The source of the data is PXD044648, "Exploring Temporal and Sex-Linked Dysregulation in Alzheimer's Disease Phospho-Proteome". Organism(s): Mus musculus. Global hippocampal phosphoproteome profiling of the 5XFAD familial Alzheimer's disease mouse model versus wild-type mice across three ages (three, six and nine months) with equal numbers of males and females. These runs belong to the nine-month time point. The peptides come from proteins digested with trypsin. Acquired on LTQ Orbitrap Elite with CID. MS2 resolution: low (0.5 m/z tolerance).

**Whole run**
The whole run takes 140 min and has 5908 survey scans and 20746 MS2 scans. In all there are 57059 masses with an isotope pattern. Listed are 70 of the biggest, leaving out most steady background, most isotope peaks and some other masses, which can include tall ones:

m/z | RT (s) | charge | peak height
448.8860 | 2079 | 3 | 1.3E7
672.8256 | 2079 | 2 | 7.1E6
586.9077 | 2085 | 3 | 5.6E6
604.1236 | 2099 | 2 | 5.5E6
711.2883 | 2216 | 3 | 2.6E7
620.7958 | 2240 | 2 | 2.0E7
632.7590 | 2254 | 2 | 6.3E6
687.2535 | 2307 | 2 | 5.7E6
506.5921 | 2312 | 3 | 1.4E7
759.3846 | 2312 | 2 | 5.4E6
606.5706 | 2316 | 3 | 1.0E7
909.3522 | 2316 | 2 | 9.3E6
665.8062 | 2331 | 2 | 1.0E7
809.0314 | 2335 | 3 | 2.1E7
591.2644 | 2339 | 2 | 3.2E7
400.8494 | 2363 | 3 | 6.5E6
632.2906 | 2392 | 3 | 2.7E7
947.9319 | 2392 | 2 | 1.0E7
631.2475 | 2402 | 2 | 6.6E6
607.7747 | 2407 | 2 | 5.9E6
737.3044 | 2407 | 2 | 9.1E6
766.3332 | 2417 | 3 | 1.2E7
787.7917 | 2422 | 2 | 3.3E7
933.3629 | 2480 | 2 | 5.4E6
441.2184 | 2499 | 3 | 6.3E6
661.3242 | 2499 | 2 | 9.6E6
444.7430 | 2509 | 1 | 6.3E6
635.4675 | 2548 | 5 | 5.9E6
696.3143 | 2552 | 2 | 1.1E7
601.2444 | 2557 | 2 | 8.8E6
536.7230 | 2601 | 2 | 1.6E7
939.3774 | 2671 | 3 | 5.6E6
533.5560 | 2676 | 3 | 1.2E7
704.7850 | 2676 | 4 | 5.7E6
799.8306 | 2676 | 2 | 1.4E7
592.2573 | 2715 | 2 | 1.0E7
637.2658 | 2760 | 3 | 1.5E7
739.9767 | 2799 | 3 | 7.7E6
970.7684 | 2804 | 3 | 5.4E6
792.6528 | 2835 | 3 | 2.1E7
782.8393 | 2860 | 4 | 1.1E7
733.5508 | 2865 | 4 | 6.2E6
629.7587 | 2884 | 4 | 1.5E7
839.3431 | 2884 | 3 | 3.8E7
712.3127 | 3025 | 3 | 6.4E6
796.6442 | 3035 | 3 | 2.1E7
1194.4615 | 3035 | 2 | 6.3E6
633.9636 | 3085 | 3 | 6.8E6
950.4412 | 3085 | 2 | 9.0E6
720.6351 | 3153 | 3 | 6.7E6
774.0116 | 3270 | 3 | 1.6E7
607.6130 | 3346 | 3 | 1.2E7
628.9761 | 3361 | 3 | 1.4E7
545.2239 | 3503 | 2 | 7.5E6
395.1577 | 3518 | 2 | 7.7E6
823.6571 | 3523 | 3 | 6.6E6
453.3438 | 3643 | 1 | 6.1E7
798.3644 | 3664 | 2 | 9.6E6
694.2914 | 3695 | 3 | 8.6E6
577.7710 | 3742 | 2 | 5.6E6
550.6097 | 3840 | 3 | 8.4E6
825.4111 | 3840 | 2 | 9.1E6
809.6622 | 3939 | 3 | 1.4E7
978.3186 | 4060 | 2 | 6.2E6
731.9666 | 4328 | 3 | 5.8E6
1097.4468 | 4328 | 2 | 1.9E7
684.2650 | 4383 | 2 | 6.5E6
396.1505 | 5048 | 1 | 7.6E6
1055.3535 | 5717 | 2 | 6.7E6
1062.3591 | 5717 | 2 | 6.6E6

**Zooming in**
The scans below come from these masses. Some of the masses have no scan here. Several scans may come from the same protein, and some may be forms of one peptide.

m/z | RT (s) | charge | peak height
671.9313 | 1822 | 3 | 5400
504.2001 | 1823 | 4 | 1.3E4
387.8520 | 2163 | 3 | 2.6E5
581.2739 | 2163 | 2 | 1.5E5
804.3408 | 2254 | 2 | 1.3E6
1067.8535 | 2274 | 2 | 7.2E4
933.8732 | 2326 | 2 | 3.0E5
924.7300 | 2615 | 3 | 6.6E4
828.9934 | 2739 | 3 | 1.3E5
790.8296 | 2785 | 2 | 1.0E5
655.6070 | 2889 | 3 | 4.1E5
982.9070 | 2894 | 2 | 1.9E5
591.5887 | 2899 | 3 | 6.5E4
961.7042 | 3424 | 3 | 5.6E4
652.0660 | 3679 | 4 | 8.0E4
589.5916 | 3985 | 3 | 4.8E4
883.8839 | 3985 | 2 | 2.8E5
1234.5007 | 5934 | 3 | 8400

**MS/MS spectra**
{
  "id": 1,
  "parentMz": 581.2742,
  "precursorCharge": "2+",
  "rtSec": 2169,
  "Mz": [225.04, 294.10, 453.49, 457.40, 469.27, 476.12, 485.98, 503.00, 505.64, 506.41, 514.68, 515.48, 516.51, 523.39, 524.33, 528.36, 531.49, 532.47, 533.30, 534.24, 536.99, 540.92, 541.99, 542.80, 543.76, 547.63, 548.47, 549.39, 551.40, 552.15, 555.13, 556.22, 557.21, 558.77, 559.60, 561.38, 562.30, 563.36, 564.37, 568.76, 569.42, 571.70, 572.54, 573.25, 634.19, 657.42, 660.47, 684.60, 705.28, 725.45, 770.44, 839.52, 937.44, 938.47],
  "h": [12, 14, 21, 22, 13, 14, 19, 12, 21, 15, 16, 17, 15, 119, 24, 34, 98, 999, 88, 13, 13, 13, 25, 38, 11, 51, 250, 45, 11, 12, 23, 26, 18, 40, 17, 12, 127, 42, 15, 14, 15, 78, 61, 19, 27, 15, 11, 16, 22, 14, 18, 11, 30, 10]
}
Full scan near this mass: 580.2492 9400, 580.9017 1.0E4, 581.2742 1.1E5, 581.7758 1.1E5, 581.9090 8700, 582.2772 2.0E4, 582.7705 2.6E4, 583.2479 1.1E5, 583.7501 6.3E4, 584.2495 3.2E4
Shortlist:
  SHS[Phospho]LEAPGKR - 98%
Protein: Disks large-associated protein 3 (Dlgap3, Q6PFD5)
Annotated peaks: 532.47 p-H3PO4^2+, 528.36 y5, 937.44 y8, 634.19 b5, 457.40 y4, 705.28 b6, 294.10 b3-H3PO4, 839.52 y8-H3PO4, 938.47 y8 isotope

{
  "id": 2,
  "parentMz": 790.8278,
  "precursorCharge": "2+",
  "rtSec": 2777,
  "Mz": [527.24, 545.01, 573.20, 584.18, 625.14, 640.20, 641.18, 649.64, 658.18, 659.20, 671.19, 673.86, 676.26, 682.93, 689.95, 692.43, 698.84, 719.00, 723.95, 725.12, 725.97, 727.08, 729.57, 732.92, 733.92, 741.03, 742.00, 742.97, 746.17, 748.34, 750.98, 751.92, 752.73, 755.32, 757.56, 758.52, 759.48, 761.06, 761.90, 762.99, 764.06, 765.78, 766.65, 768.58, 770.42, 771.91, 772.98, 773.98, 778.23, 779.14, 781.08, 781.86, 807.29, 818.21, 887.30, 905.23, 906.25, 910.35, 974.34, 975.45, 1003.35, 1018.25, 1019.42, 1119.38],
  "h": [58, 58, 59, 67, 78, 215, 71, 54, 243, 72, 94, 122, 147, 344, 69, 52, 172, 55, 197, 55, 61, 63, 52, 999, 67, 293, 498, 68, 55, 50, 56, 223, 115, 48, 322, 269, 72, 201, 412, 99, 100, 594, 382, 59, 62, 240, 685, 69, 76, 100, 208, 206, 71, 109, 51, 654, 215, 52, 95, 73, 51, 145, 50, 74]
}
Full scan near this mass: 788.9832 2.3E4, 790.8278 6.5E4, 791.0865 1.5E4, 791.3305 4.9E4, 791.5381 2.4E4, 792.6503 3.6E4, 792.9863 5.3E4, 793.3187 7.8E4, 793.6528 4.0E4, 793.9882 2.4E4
Shortlist:
  SETGSTISM[Oxidation]SS[Phospho]LER - 70%
  SETGSTISM[Oxidation]S[Phospho]SLER - 30%
Localization is not certain.
Protein: Adhesion G protein-coupled receptor B3 (Adgrb3, Q80ZF8)
Annotated peaks under the best match: 905.23 y7, 742.00 p-H3PO4^2+, 682.93 y12^2+, 658.18 b7-H2O, 906.25 y7 isotope, 676.26 b7, 1018.25 y8, 818.21 y6, 671.19 y5, 1119.38 y9, 659.20 b7-H2O isotope, 807.29 y7-H3PO4, 584.18 y4, 573.20 y5-H3PO4, 545.01 b6-H2O, 910.35 b9, 887.30 y7-H2O, 1019.42 y8 isotope

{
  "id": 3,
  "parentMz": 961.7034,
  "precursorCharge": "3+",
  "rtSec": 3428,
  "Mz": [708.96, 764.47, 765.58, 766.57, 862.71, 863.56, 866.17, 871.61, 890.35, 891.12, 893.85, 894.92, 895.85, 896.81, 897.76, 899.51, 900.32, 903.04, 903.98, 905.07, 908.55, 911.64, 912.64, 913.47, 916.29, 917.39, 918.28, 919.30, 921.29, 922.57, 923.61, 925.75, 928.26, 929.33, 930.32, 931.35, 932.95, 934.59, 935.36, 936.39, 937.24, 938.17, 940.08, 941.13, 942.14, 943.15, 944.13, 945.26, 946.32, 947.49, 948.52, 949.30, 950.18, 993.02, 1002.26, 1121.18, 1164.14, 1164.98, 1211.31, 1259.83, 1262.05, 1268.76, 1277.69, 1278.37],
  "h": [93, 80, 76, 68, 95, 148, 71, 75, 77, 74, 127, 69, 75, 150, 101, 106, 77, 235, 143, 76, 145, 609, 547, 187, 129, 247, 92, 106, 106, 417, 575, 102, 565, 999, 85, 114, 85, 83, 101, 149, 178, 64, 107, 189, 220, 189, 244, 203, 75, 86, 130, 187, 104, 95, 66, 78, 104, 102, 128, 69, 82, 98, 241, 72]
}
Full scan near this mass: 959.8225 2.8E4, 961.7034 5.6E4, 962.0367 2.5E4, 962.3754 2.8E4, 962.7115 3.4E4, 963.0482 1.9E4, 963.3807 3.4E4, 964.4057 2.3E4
Shortlist:
  SLEPESQQSS[Phospho]AENS[Phospho]PSDGESSQTWR - 55%
  SLEPESQQSS[Phospho]AENSPS[Phospho]DGESSQTWR - 10%
  SLEPESQQSSAENS[Phospho]PS[Phospho]DGESSQTWR - 5%
  SLEPESQQS[Phospho]SAENS[Phospho]PSDGESSQTWR - 5%
Localization is not certain.
Protein: Protein HID1 (Hid1, Q8R1F6), if the peptide is right
Annotated peaks under the best match: 929.33 p-H3PO4^3+, 1277.69 y22^2+, 949.30 y16^2+, 899.51 b8, 993.02 y17^2+, 708.96 y12^2+, 1262.05 b23^2+, 764.47 y6, 1121.18 y19^2+

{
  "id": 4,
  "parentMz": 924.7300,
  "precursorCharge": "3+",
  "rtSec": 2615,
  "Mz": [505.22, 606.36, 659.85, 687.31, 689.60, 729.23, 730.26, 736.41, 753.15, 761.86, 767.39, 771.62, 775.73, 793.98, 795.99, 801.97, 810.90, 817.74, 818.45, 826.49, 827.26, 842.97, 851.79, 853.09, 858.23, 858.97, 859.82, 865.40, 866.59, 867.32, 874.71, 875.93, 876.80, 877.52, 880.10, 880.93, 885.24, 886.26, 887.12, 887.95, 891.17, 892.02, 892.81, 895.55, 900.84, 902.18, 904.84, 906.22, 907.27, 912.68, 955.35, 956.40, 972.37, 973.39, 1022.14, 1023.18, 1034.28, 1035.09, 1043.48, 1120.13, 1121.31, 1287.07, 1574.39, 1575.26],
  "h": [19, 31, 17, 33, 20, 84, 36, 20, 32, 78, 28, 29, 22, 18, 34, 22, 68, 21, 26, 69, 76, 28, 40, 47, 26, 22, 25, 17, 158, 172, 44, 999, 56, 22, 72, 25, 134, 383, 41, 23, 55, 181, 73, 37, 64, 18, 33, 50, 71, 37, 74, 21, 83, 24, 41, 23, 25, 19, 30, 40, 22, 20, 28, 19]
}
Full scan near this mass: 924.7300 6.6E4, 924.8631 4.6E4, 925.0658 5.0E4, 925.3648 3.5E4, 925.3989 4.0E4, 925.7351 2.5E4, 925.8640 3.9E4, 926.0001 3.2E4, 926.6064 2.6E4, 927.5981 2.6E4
Shortlist:
  AKPAAQS[Phospho]EEETATS[Phospho]PAASPTPQSAER - 70%
  AKPAAQSEEET[Phospho]ATS[Phospho]PAASPTPQSAER - 10%
  AKPAAQS[Phospho]EEETAT[Phospho]SPAASPTPQSAER - 5%
Localization is not certain.
Protein: Eukaryotic translation initiation factor 3 subunit B (Eif3b, Q8JZQ9)
Annotated peaks under the best match: 867.32 y8-H2O, 885.24 y8, 972.37 y9, 826.49 y16^2+, 900.84 b17^2+, 891.17 y17^2+, 851.79 b17-H3PO4^2+, 895.55 b18-H3PO4^2+, 687.31 y6, 606.36 y12^2+, 973.39 y9 isotope

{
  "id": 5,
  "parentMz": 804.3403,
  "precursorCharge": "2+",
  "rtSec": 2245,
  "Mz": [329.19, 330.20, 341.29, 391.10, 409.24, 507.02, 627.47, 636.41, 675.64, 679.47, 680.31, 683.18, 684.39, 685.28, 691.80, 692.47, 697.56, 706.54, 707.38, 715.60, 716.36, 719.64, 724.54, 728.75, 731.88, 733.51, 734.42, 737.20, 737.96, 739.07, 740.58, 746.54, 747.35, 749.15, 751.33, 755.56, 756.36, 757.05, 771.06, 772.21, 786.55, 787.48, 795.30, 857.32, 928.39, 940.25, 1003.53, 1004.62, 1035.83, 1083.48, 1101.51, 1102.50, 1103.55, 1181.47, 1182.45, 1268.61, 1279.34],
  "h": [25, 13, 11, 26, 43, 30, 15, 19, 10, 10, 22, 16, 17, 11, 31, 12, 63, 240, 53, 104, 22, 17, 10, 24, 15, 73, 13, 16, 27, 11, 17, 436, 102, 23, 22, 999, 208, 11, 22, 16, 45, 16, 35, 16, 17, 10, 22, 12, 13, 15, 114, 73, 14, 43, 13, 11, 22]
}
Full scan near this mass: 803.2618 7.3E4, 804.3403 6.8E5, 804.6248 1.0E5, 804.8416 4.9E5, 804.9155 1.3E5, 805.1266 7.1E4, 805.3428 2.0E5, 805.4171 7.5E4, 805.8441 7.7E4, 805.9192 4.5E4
Shortlist:
  THTS[Phospho]PPRAPSS[Phospho]PGR - 80%
  THTS[Phospho]PPRAPS[Phospho]SPGR - 10%
Localization is not certain.
Protein: Hepatic and glial cell adhesion molecule (Hepacam, Q640R3)
Annotated peaks under the best match: 755.56 p-H3PO4^2+, 1101.51 y10, 1102.50 y10 isotope, 1181.47 b11-H3PO4, 409.24 b4-H3PO4, 795.30 p-H2O^2+, 507.02 b4, 329.19 y3, 1003.53 y10-H3PO4, 680.31 y6, 1279.34 b11, 751.33 y7, 1182.45 b11-H3PO4 isotope, 1004.62 y10-H3PO4 isotope

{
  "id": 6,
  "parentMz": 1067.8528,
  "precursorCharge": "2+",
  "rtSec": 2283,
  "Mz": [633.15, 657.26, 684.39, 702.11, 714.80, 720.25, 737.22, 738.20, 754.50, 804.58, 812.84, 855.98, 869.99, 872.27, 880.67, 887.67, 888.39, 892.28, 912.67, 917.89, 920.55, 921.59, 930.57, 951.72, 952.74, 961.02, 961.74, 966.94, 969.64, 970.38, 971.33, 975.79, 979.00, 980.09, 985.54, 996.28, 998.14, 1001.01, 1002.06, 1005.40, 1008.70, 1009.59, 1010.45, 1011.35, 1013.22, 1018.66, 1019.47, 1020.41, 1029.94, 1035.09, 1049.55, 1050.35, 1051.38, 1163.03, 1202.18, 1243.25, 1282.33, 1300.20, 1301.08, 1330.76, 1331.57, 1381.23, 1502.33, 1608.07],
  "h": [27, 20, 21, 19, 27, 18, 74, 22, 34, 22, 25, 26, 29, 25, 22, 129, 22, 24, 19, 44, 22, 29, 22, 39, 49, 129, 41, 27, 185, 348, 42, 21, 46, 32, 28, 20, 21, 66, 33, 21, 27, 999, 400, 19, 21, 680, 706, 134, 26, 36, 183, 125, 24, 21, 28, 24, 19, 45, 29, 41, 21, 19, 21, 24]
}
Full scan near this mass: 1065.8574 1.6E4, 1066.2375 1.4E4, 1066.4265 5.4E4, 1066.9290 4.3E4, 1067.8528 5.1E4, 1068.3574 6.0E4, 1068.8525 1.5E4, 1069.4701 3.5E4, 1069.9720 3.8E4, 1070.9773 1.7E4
Shortlist:
  AMGDEESGDS[Phospho]DGS[Phospho]PKTS[Phospho]PK - 70%
  AMGDEESGDS[Phospho]DGS[Phospho]PKT[Phospho]SPK - 10%
Localization is not certain.
Protein: Disks large-associated protein 3 (Dlgap3, Q6PFD5), if the peptide is right
Annotated peaks under the best match: 1018.66 p-H3PO4^2+, 961.02 b10-H3PO4 or y8, 737.22 y6, 1300.20 b13-H3PO4, 1301.08 b13-H3PO4 isotope, 633.15 b6, 892.28 b9, 1243.25 y10, 738.20 y6 isotope, 1502.33 y13, 702.11 b7-H2O

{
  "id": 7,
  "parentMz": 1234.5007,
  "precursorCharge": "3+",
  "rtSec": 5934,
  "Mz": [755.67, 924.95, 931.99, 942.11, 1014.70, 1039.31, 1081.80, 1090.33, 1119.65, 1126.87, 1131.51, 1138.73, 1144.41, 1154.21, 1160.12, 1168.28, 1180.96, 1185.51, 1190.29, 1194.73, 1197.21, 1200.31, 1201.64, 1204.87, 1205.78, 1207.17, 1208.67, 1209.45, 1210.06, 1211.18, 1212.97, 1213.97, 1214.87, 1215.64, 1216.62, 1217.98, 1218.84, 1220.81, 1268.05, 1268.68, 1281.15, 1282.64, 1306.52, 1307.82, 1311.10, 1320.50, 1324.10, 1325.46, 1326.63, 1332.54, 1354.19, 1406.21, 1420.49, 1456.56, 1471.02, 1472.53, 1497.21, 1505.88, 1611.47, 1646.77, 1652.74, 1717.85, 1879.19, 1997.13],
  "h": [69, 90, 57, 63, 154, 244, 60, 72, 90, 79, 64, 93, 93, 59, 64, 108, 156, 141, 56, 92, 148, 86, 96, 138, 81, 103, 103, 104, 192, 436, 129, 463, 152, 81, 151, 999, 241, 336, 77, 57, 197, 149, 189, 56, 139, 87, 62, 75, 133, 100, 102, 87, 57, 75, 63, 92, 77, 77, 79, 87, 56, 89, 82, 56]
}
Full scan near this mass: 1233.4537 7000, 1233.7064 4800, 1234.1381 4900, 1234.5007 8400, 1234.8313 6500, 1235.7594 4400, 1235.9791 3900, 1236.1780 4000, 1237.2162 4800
Shortlist: unassigned

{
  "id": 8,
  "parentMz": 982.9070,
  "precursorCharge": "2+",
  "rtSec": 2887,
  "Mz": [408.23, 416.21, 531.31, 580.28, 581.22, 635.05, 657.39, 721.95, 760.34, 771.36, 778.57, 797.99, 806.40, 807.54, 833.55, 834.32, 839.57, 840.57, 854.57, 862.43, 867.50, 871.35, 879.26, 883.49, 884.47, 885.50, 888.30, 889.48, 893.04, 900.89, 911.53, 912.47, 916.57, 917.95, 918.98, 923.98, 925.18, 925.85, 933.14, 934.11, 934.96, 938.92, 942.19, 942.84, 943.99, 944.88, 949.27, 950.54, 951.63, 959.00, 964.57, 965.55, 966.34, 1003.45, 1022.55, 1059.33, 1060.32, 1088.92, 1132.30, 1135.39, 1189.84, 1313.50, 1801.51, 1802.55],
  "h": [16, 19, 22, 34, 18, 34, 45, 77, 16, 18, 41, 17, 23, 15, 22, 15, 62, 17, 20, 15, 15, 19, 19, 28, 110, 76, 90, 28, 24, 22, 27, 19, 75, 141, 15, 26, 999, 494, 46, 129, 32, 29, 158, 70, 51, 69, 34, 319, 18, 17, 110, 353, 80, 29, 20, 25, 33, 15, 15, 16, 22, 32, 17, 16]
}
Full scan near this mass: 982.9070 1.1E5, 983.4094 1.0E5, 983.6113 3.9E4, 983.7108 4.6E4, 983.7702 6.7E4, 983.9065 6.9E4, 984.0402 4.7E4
Shortlist:
  QNS[Phospho]LEYM[Oxidation]DQNDDRLK - 90%
Protein: Hepatic and glial cell adhesion molecule (Hepacam, Q640R3)
Annotated peaks: 934.11 p-H3PO4^2+, 888.30 y7, 721.95 y11^2+, 657.39 y10^2+, 778.57 y12^2+, 635.05 b5-NH3, 1060.32 b8-NH3, 1313.50 y10, 1003.45 y8, 889.48 y7 isotope, 1059.33 b8-H2O, 531.31 y4

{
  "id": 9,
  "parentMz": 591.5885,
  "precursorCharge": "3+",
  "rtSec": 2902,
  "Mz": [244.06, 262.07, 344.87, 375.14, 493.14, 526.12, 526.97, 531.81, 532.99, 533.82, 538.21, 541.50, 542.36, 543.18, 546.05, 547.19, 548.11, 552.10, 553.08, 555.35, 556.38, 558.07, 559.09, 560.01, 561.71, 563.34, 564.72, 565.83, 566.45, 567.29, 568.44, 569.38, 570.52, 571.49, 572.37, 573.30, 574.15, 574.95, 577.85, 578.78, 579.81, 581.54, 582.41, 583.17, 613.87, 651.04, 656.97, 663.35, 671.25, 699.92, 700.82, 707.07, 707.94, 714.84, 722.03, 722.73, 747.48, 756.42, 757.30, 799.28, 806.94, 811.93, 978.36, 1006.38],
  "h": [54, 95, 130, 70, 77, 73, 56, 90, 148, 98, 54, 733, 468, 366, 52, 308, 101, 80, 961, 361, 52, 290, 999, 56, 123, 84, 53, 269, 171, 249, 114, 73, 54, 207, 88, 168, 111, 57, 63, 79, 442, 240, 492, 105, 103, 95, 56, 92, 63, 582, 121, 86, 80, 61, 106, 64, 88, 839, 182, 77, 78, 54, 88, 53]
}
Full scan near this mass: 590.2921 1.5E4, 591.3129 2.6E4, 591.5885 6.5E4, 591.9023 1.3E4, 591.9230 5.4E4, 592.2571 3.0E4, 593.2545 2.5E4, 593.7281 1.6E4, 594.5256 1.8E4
Shortlist:
  C[Carbamidomethyl]TLGDRSS[Phospho]LENDTPK - 70%
  C[Carbamidomethyl]TLGDRS[Phospho]SLENDTPK - 25%
Localization is not certain.
Protein: Raftlin (Rftn1, Q6A0D4)
Annotated peaks under the best match: 559.09 p-H3PO4^3+, 756.42 y13^2+, 699.92 y12^2+, 547.19 b5, 344.87 y3, 613.87 y10^2+, 548.11 b5 isotope, 651.04 y12-H3PO4^2+, 262.07 b2, 747.48 y13-H2O^2+, 806.94 y14^2+, 799.28 y7-NH3, 375.14 b3, 671.25 y11^2+, 714.84 b12^2+, 564.72 y10-H3PO4^2+

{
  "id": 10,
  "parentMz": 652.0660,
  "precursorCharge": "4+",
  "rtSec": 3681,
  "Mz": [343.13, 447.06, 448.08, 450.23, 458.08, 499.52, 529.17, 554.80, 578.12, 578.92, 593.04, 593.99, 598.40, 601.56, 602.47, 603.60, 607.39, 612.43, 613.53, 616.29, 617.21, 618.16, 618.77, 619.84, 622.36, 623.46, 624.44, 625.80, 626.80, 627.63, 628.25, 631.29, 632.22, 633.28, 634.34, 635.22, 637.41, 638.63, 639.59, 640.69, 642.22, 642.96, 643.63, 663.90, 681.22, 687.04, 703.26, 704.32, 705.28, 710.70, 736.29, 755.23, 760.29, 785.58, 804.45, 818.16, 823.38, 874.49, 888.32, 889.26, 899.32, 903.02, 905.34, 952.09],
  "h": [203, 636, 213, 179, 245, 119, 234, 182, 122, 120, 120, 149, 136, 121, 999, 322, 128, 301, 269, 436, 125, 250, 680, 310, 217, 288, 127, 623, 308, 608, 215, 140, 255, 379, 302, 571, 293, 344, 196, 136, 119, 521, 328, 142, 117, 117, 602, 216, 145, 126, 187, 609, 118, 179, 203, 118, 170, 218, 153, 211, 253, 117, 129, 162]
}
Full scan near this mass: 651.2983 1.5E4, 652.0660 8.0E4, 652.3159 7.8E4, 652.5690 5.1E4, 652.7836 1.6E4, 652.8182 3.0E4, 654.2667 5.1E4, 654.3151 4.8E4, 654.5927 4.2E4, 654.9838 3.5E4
Shortlist:
  HNIEIEYVPRKS[Phospho]DAGISSADAPR - 98%
Protein: Leucine-rich repeat and immunoglobulin-like domain-containing nogo receptor-interacting protein 1 (Lingo1, Q9D1T0)
Annotated peaks: 627.63 p-H3PO4^4+, 703.26 y7, 635.22 b16^3+, 616.29 y6, 899.32 b7, 458.08 y4, 529.17 y5, 704.32 y7 isotope, 343.13 y3, 804.45 y15^2+, 736.29 b6, 450.23 b7^2+, 952.09 b16^2+, 607.39 b5, 617.21 y6 isotope, 903.02 b16-H3PO4^2+

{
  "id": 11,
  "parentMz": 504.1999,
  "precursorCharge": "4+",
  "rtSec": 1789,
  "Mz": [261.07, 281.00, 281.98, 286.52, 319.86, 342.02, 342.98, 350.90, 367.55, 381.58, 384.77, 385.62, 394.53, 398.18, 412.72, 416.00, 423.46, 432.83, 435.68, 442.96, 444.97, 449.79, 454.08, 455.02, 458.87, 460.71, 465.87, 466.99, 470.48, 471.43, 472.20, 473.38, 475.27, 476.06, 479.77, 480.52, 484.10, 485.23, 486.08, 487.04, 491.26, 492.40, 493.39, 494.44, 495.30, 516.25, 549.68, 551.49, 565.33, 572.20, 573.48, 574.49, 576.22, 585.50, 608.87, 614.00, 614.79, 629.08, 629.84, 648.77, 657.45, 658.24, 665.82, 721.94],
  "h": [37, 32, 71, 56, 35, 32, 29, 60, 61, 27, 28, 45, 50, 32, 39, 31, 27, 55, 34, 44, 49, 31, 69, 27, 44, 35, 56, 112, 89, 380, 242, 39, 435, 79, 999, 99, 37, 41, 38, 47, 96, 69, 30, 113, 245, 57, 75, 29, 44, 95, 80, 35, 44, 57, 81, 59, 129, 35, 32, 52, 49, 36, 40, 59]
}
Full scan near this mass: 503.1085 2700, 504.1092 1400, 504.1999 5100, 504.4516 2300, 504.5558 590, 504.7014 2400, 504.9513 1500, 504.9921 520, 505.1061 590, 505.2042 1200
Shortlist:
  GRKDEDS[Phospho]DDESQSSHGGK - 98%
Protein: E3 UFM1-protein ligase 1 (Ufl1, Q8CCJ3)
Annotated peaks: 479.77 p-H3PO4^4+, 572.20 y6, 608.87 b11-H3PO4^2+, 485.23 y5, 261.07 y3, 398.18 y4

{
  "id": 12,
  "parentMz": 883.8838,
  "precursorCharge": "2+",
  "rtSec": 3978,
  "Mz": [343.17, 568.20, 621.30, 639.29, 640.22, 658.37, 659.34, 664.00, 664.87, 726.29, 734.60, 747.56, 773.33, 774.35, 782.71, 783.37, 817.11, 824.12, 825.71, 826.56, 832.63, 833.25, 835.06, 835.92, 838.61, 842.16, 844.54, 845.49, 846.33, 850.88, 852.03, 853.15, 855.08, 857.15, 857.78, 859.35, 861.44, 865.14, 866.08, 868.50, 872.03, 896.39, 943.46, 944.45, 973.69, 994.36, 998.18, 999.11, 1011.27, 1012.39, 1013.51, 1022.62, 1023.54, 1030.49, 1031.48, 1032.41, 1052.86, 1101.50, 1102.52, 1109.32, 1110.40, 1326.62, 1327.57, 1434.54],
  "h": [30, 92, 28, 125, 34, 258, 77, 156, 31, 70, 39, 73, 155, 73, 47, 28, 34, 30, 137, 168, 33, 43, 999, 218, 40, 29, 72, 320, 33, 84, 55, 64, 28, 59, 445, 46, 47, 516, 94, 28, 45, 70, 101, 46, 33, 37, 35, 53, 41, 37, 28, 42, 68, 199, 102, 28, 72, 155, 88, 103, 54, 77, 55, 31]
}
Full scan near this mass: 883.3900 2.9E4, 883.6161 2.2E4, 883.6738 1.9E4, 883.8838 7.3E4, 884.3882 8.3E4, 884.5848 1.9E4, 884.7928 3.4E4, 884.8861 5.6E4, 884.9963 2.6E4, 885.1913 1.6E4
Shortlist:
  DSAS[Phospho]PGAASGLDPLDSAR - 95%
Protein: Potassium/sodium hyperpolarization-activated cyclic nucleotide-gated channel 2 (Hcn2, O88703)
Annotated peaks: 835.06 p-H3PO4^2+, 658.37 y6, 1030.49 y10, 826.56 y17^2+, 664.00 y14^2+, 1101.50 y11, 773.33 y7, 639.29 b8-H3PO4, 1109.32 b12, 1031.48 y10 isotope, 943.46 y9, 568.20 b7-H3PO4, 1102.52 y11 isotope, 1326.62 y14, 659.34 y6 isotope, 774.35 y7 isotope, 726.29 b9-H3PO4, 896.39 b11-H3PO4, 1327.57 y14 isotope, 1110.40 b12 isotope, 944.45 y9 isotope, 1011.27 b12-H3PO4, 994.36 b11, 1434.54 b15, 343.17 b4-H3PO4, 824.12 b9, 783.37 b10-H3PO4, 868.50 y8-H2O

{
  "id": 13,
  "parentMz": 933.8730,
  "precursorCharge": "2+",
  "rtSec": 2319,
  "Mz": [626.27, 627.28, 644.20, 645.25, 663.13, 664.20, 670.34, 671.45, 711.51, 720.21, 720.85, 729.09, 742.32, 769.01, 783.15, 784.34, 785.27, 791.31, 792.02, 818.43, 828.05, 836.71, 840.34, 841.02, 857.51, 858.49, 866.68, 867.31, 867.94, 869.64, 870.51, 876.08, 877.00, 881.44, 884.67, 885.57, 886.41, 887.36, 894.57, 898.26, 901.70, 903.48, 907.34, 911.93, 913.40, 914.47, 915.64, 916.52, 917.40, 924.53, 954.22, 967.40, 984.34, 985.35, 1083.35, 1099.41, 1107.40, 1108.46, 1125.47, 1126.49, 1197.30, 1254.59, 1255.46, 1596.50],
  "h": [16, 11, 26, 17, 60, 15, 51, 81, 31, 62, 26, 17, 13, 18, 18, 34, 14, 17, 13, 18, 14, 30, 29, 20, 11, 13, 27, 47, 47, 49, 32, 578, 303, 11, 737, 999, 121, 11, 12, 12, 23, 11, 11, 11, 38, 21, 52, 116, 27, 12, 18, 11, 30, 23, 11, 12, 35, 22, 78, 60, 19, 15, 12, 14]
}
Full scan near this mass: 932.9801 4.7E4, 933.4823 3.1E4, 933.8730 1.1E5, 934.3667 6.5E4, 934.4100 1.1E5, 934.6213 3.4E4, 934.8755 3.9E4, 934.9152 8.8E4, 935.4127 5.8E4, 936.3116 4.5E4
Shortlist:
  DKDSS[Phospho]EPDENPATEPR - 50%
  DKDS[Phospho]SEPDENPATEPR - 40%
Localization is not certain.
Protein: Hepatic and glial cell adhesion molecule (Hepacam, Q640R3)
Annotated peaks under the best match: 884.67 p-H3PO4^2+, 876.08 y15^2+, 1125.47 y10, 1126.49 y10 isotope, 670.34 y6, 913.40 y8, 1107.40 y10-H2O, 784.34 y7, 711.51 y12^2+, 644.20 b6-H3PO4, 914.47 y8 isotope, 785.27 y7 isotope, 1099.41 b10-H3PO4

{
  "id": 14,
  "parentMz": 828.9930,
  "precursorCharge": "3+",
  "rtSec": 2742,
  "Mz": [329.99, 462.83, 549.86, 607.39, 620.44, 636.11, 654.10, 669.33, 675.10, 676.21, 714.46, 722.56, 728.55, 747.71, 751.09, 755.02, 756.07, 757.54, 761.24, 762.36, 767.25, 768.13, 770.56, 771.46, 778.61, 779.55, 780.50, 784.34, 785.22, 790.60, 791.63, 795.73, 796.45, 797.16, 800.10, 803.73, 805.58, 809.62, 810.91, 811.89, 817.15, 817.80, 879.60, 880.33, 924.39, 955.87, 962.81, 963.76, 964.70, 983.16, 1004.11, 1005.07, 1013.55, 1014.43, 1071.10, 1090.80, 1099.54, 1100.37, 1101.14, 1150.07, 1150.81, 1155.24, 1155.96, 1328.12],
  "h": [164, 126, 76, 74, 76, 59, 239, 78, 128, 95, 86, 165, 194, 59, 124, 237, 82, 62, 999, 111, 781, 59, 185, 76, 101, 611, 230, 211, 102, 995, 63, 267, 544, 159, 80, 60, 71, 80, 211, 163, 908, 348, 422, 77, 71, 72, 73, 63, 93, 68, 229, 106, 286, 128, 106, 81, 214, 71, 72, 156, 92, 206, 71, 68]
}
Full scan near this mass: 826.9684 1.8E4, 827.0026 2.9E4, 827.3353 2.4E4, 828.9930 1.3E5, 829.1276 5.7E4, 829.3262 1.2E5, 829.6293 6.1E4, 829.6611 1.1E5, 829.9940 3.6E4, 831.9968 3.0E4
Shortlist:
  VSTGDTS[Phospho]PC[Carbamidomethyl]GTEDSSPASPMHER - 95%
Protein: Uncharacterized protein KIAA0930 homolog (Q3UE31)
Annotated peaks: 767.25 y21^3+, 796.45 p-H3PO4^3+, 879.60 y16^2+, 1013.55 y18^2+, 1099.54 y20^2+, 722.56 y13^2+, 1150.07 y21^2+, 462.83 y8^2+, 751.09 y14^2+, 1071.10 y19^2+, 964.70 y18-H3PO4^2+, 714.46 y19^3+, 669.33 y5, 549.86 y10^2+, 607.39 y11^2+, 962.81 y17^2+, 1101.14 y21-H3PO4^2+, 1155.96 b22^2+, 924.39 y8

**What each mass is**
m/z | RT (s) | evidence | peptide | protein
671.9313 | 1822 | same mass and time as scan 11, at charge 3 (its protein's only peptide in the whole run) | GRKDEDS[Phospho]DDESQSSHGGK | Ufl1 (rests on one peptide)
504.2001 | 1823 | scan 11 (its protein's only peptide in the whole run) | GRKDEDS[Phospho]DDESQSSHGGK | Ufl1 (rests on one peptide)
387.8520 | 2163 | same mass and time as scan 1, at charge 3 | SHS[Phospho]LEAPGKR | Dlgap3
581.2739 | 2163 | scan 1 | SHS[Phospho]LEAPGKR | Dlgap3
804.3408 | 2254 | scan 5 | THTS[Phospho]PPRAPSS[Phospho]PGR (site uncertain) | Hepacam
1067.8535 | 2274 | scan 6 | AMGDEESGDS[Phospho]DGS[Phospho]PKTS[Phospho]PK (uncertain) | Dlgap3, if the peptide is right
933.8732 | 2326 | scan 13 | DKDSS[Phospho]EPDENPATEPR (site uncertain) | Hepacam
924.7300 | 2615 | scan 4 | AKPAAQS[Phospho]EEETATS[Phospho]PAASPTPQSAER (site uncertain) | Eif3b
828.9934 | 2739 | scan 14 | VSTGDTS[Phospho]PC[Carbamidomethyl]GTEDSSPASPMHER | Uncharacterized protein KIAA0930 homolog (Q3UE31)
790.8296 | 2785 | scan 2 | SETGSTISM[Oxidation]SS[Phospho]LER (site uncertain) | Adgrb3
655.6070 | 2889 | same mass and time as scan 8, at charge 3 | QNS[Phospho]LEYM[Oxidation]DQNDDRLK | Hepacam
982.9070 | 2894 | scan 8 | QNS[Phospho]LEYM[Oxidation]DQNDDRLK | Hepacam
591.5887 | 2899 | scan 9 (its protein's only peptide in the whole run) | C[Carbamidomethyl]TLGDRSS[Phospho]LENDTPK (site uncertain) | Rftn1 (rests on one peptide)
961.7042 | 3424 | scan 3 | SLEPESQQSS[Phospho]AENS[Phospho]PSDGESSQTWR (uncertain) | Hid1, if the peptide is right
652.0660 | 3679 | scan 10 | HNIEIEYVPRKS[Phospho]DAGISSADAPR | Lingo1
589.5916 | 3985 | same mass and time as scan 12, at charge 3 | DSAS[Phospho]PGAASGLDPLDSAR | Hcn2
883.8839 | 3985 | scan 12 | DSAS[Phospho]PGAASGLDPLDSAR | Hcn2
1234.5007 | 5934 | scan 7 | unknown | -

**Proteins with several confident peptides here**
- Scans 5, 8 and 13: 3 peptides of Hepatic and glial cell adhesion molecule (Hepacam, Q640R3). These scans cover residues 278-292, 317-332 and 376-389 of its 418 residues.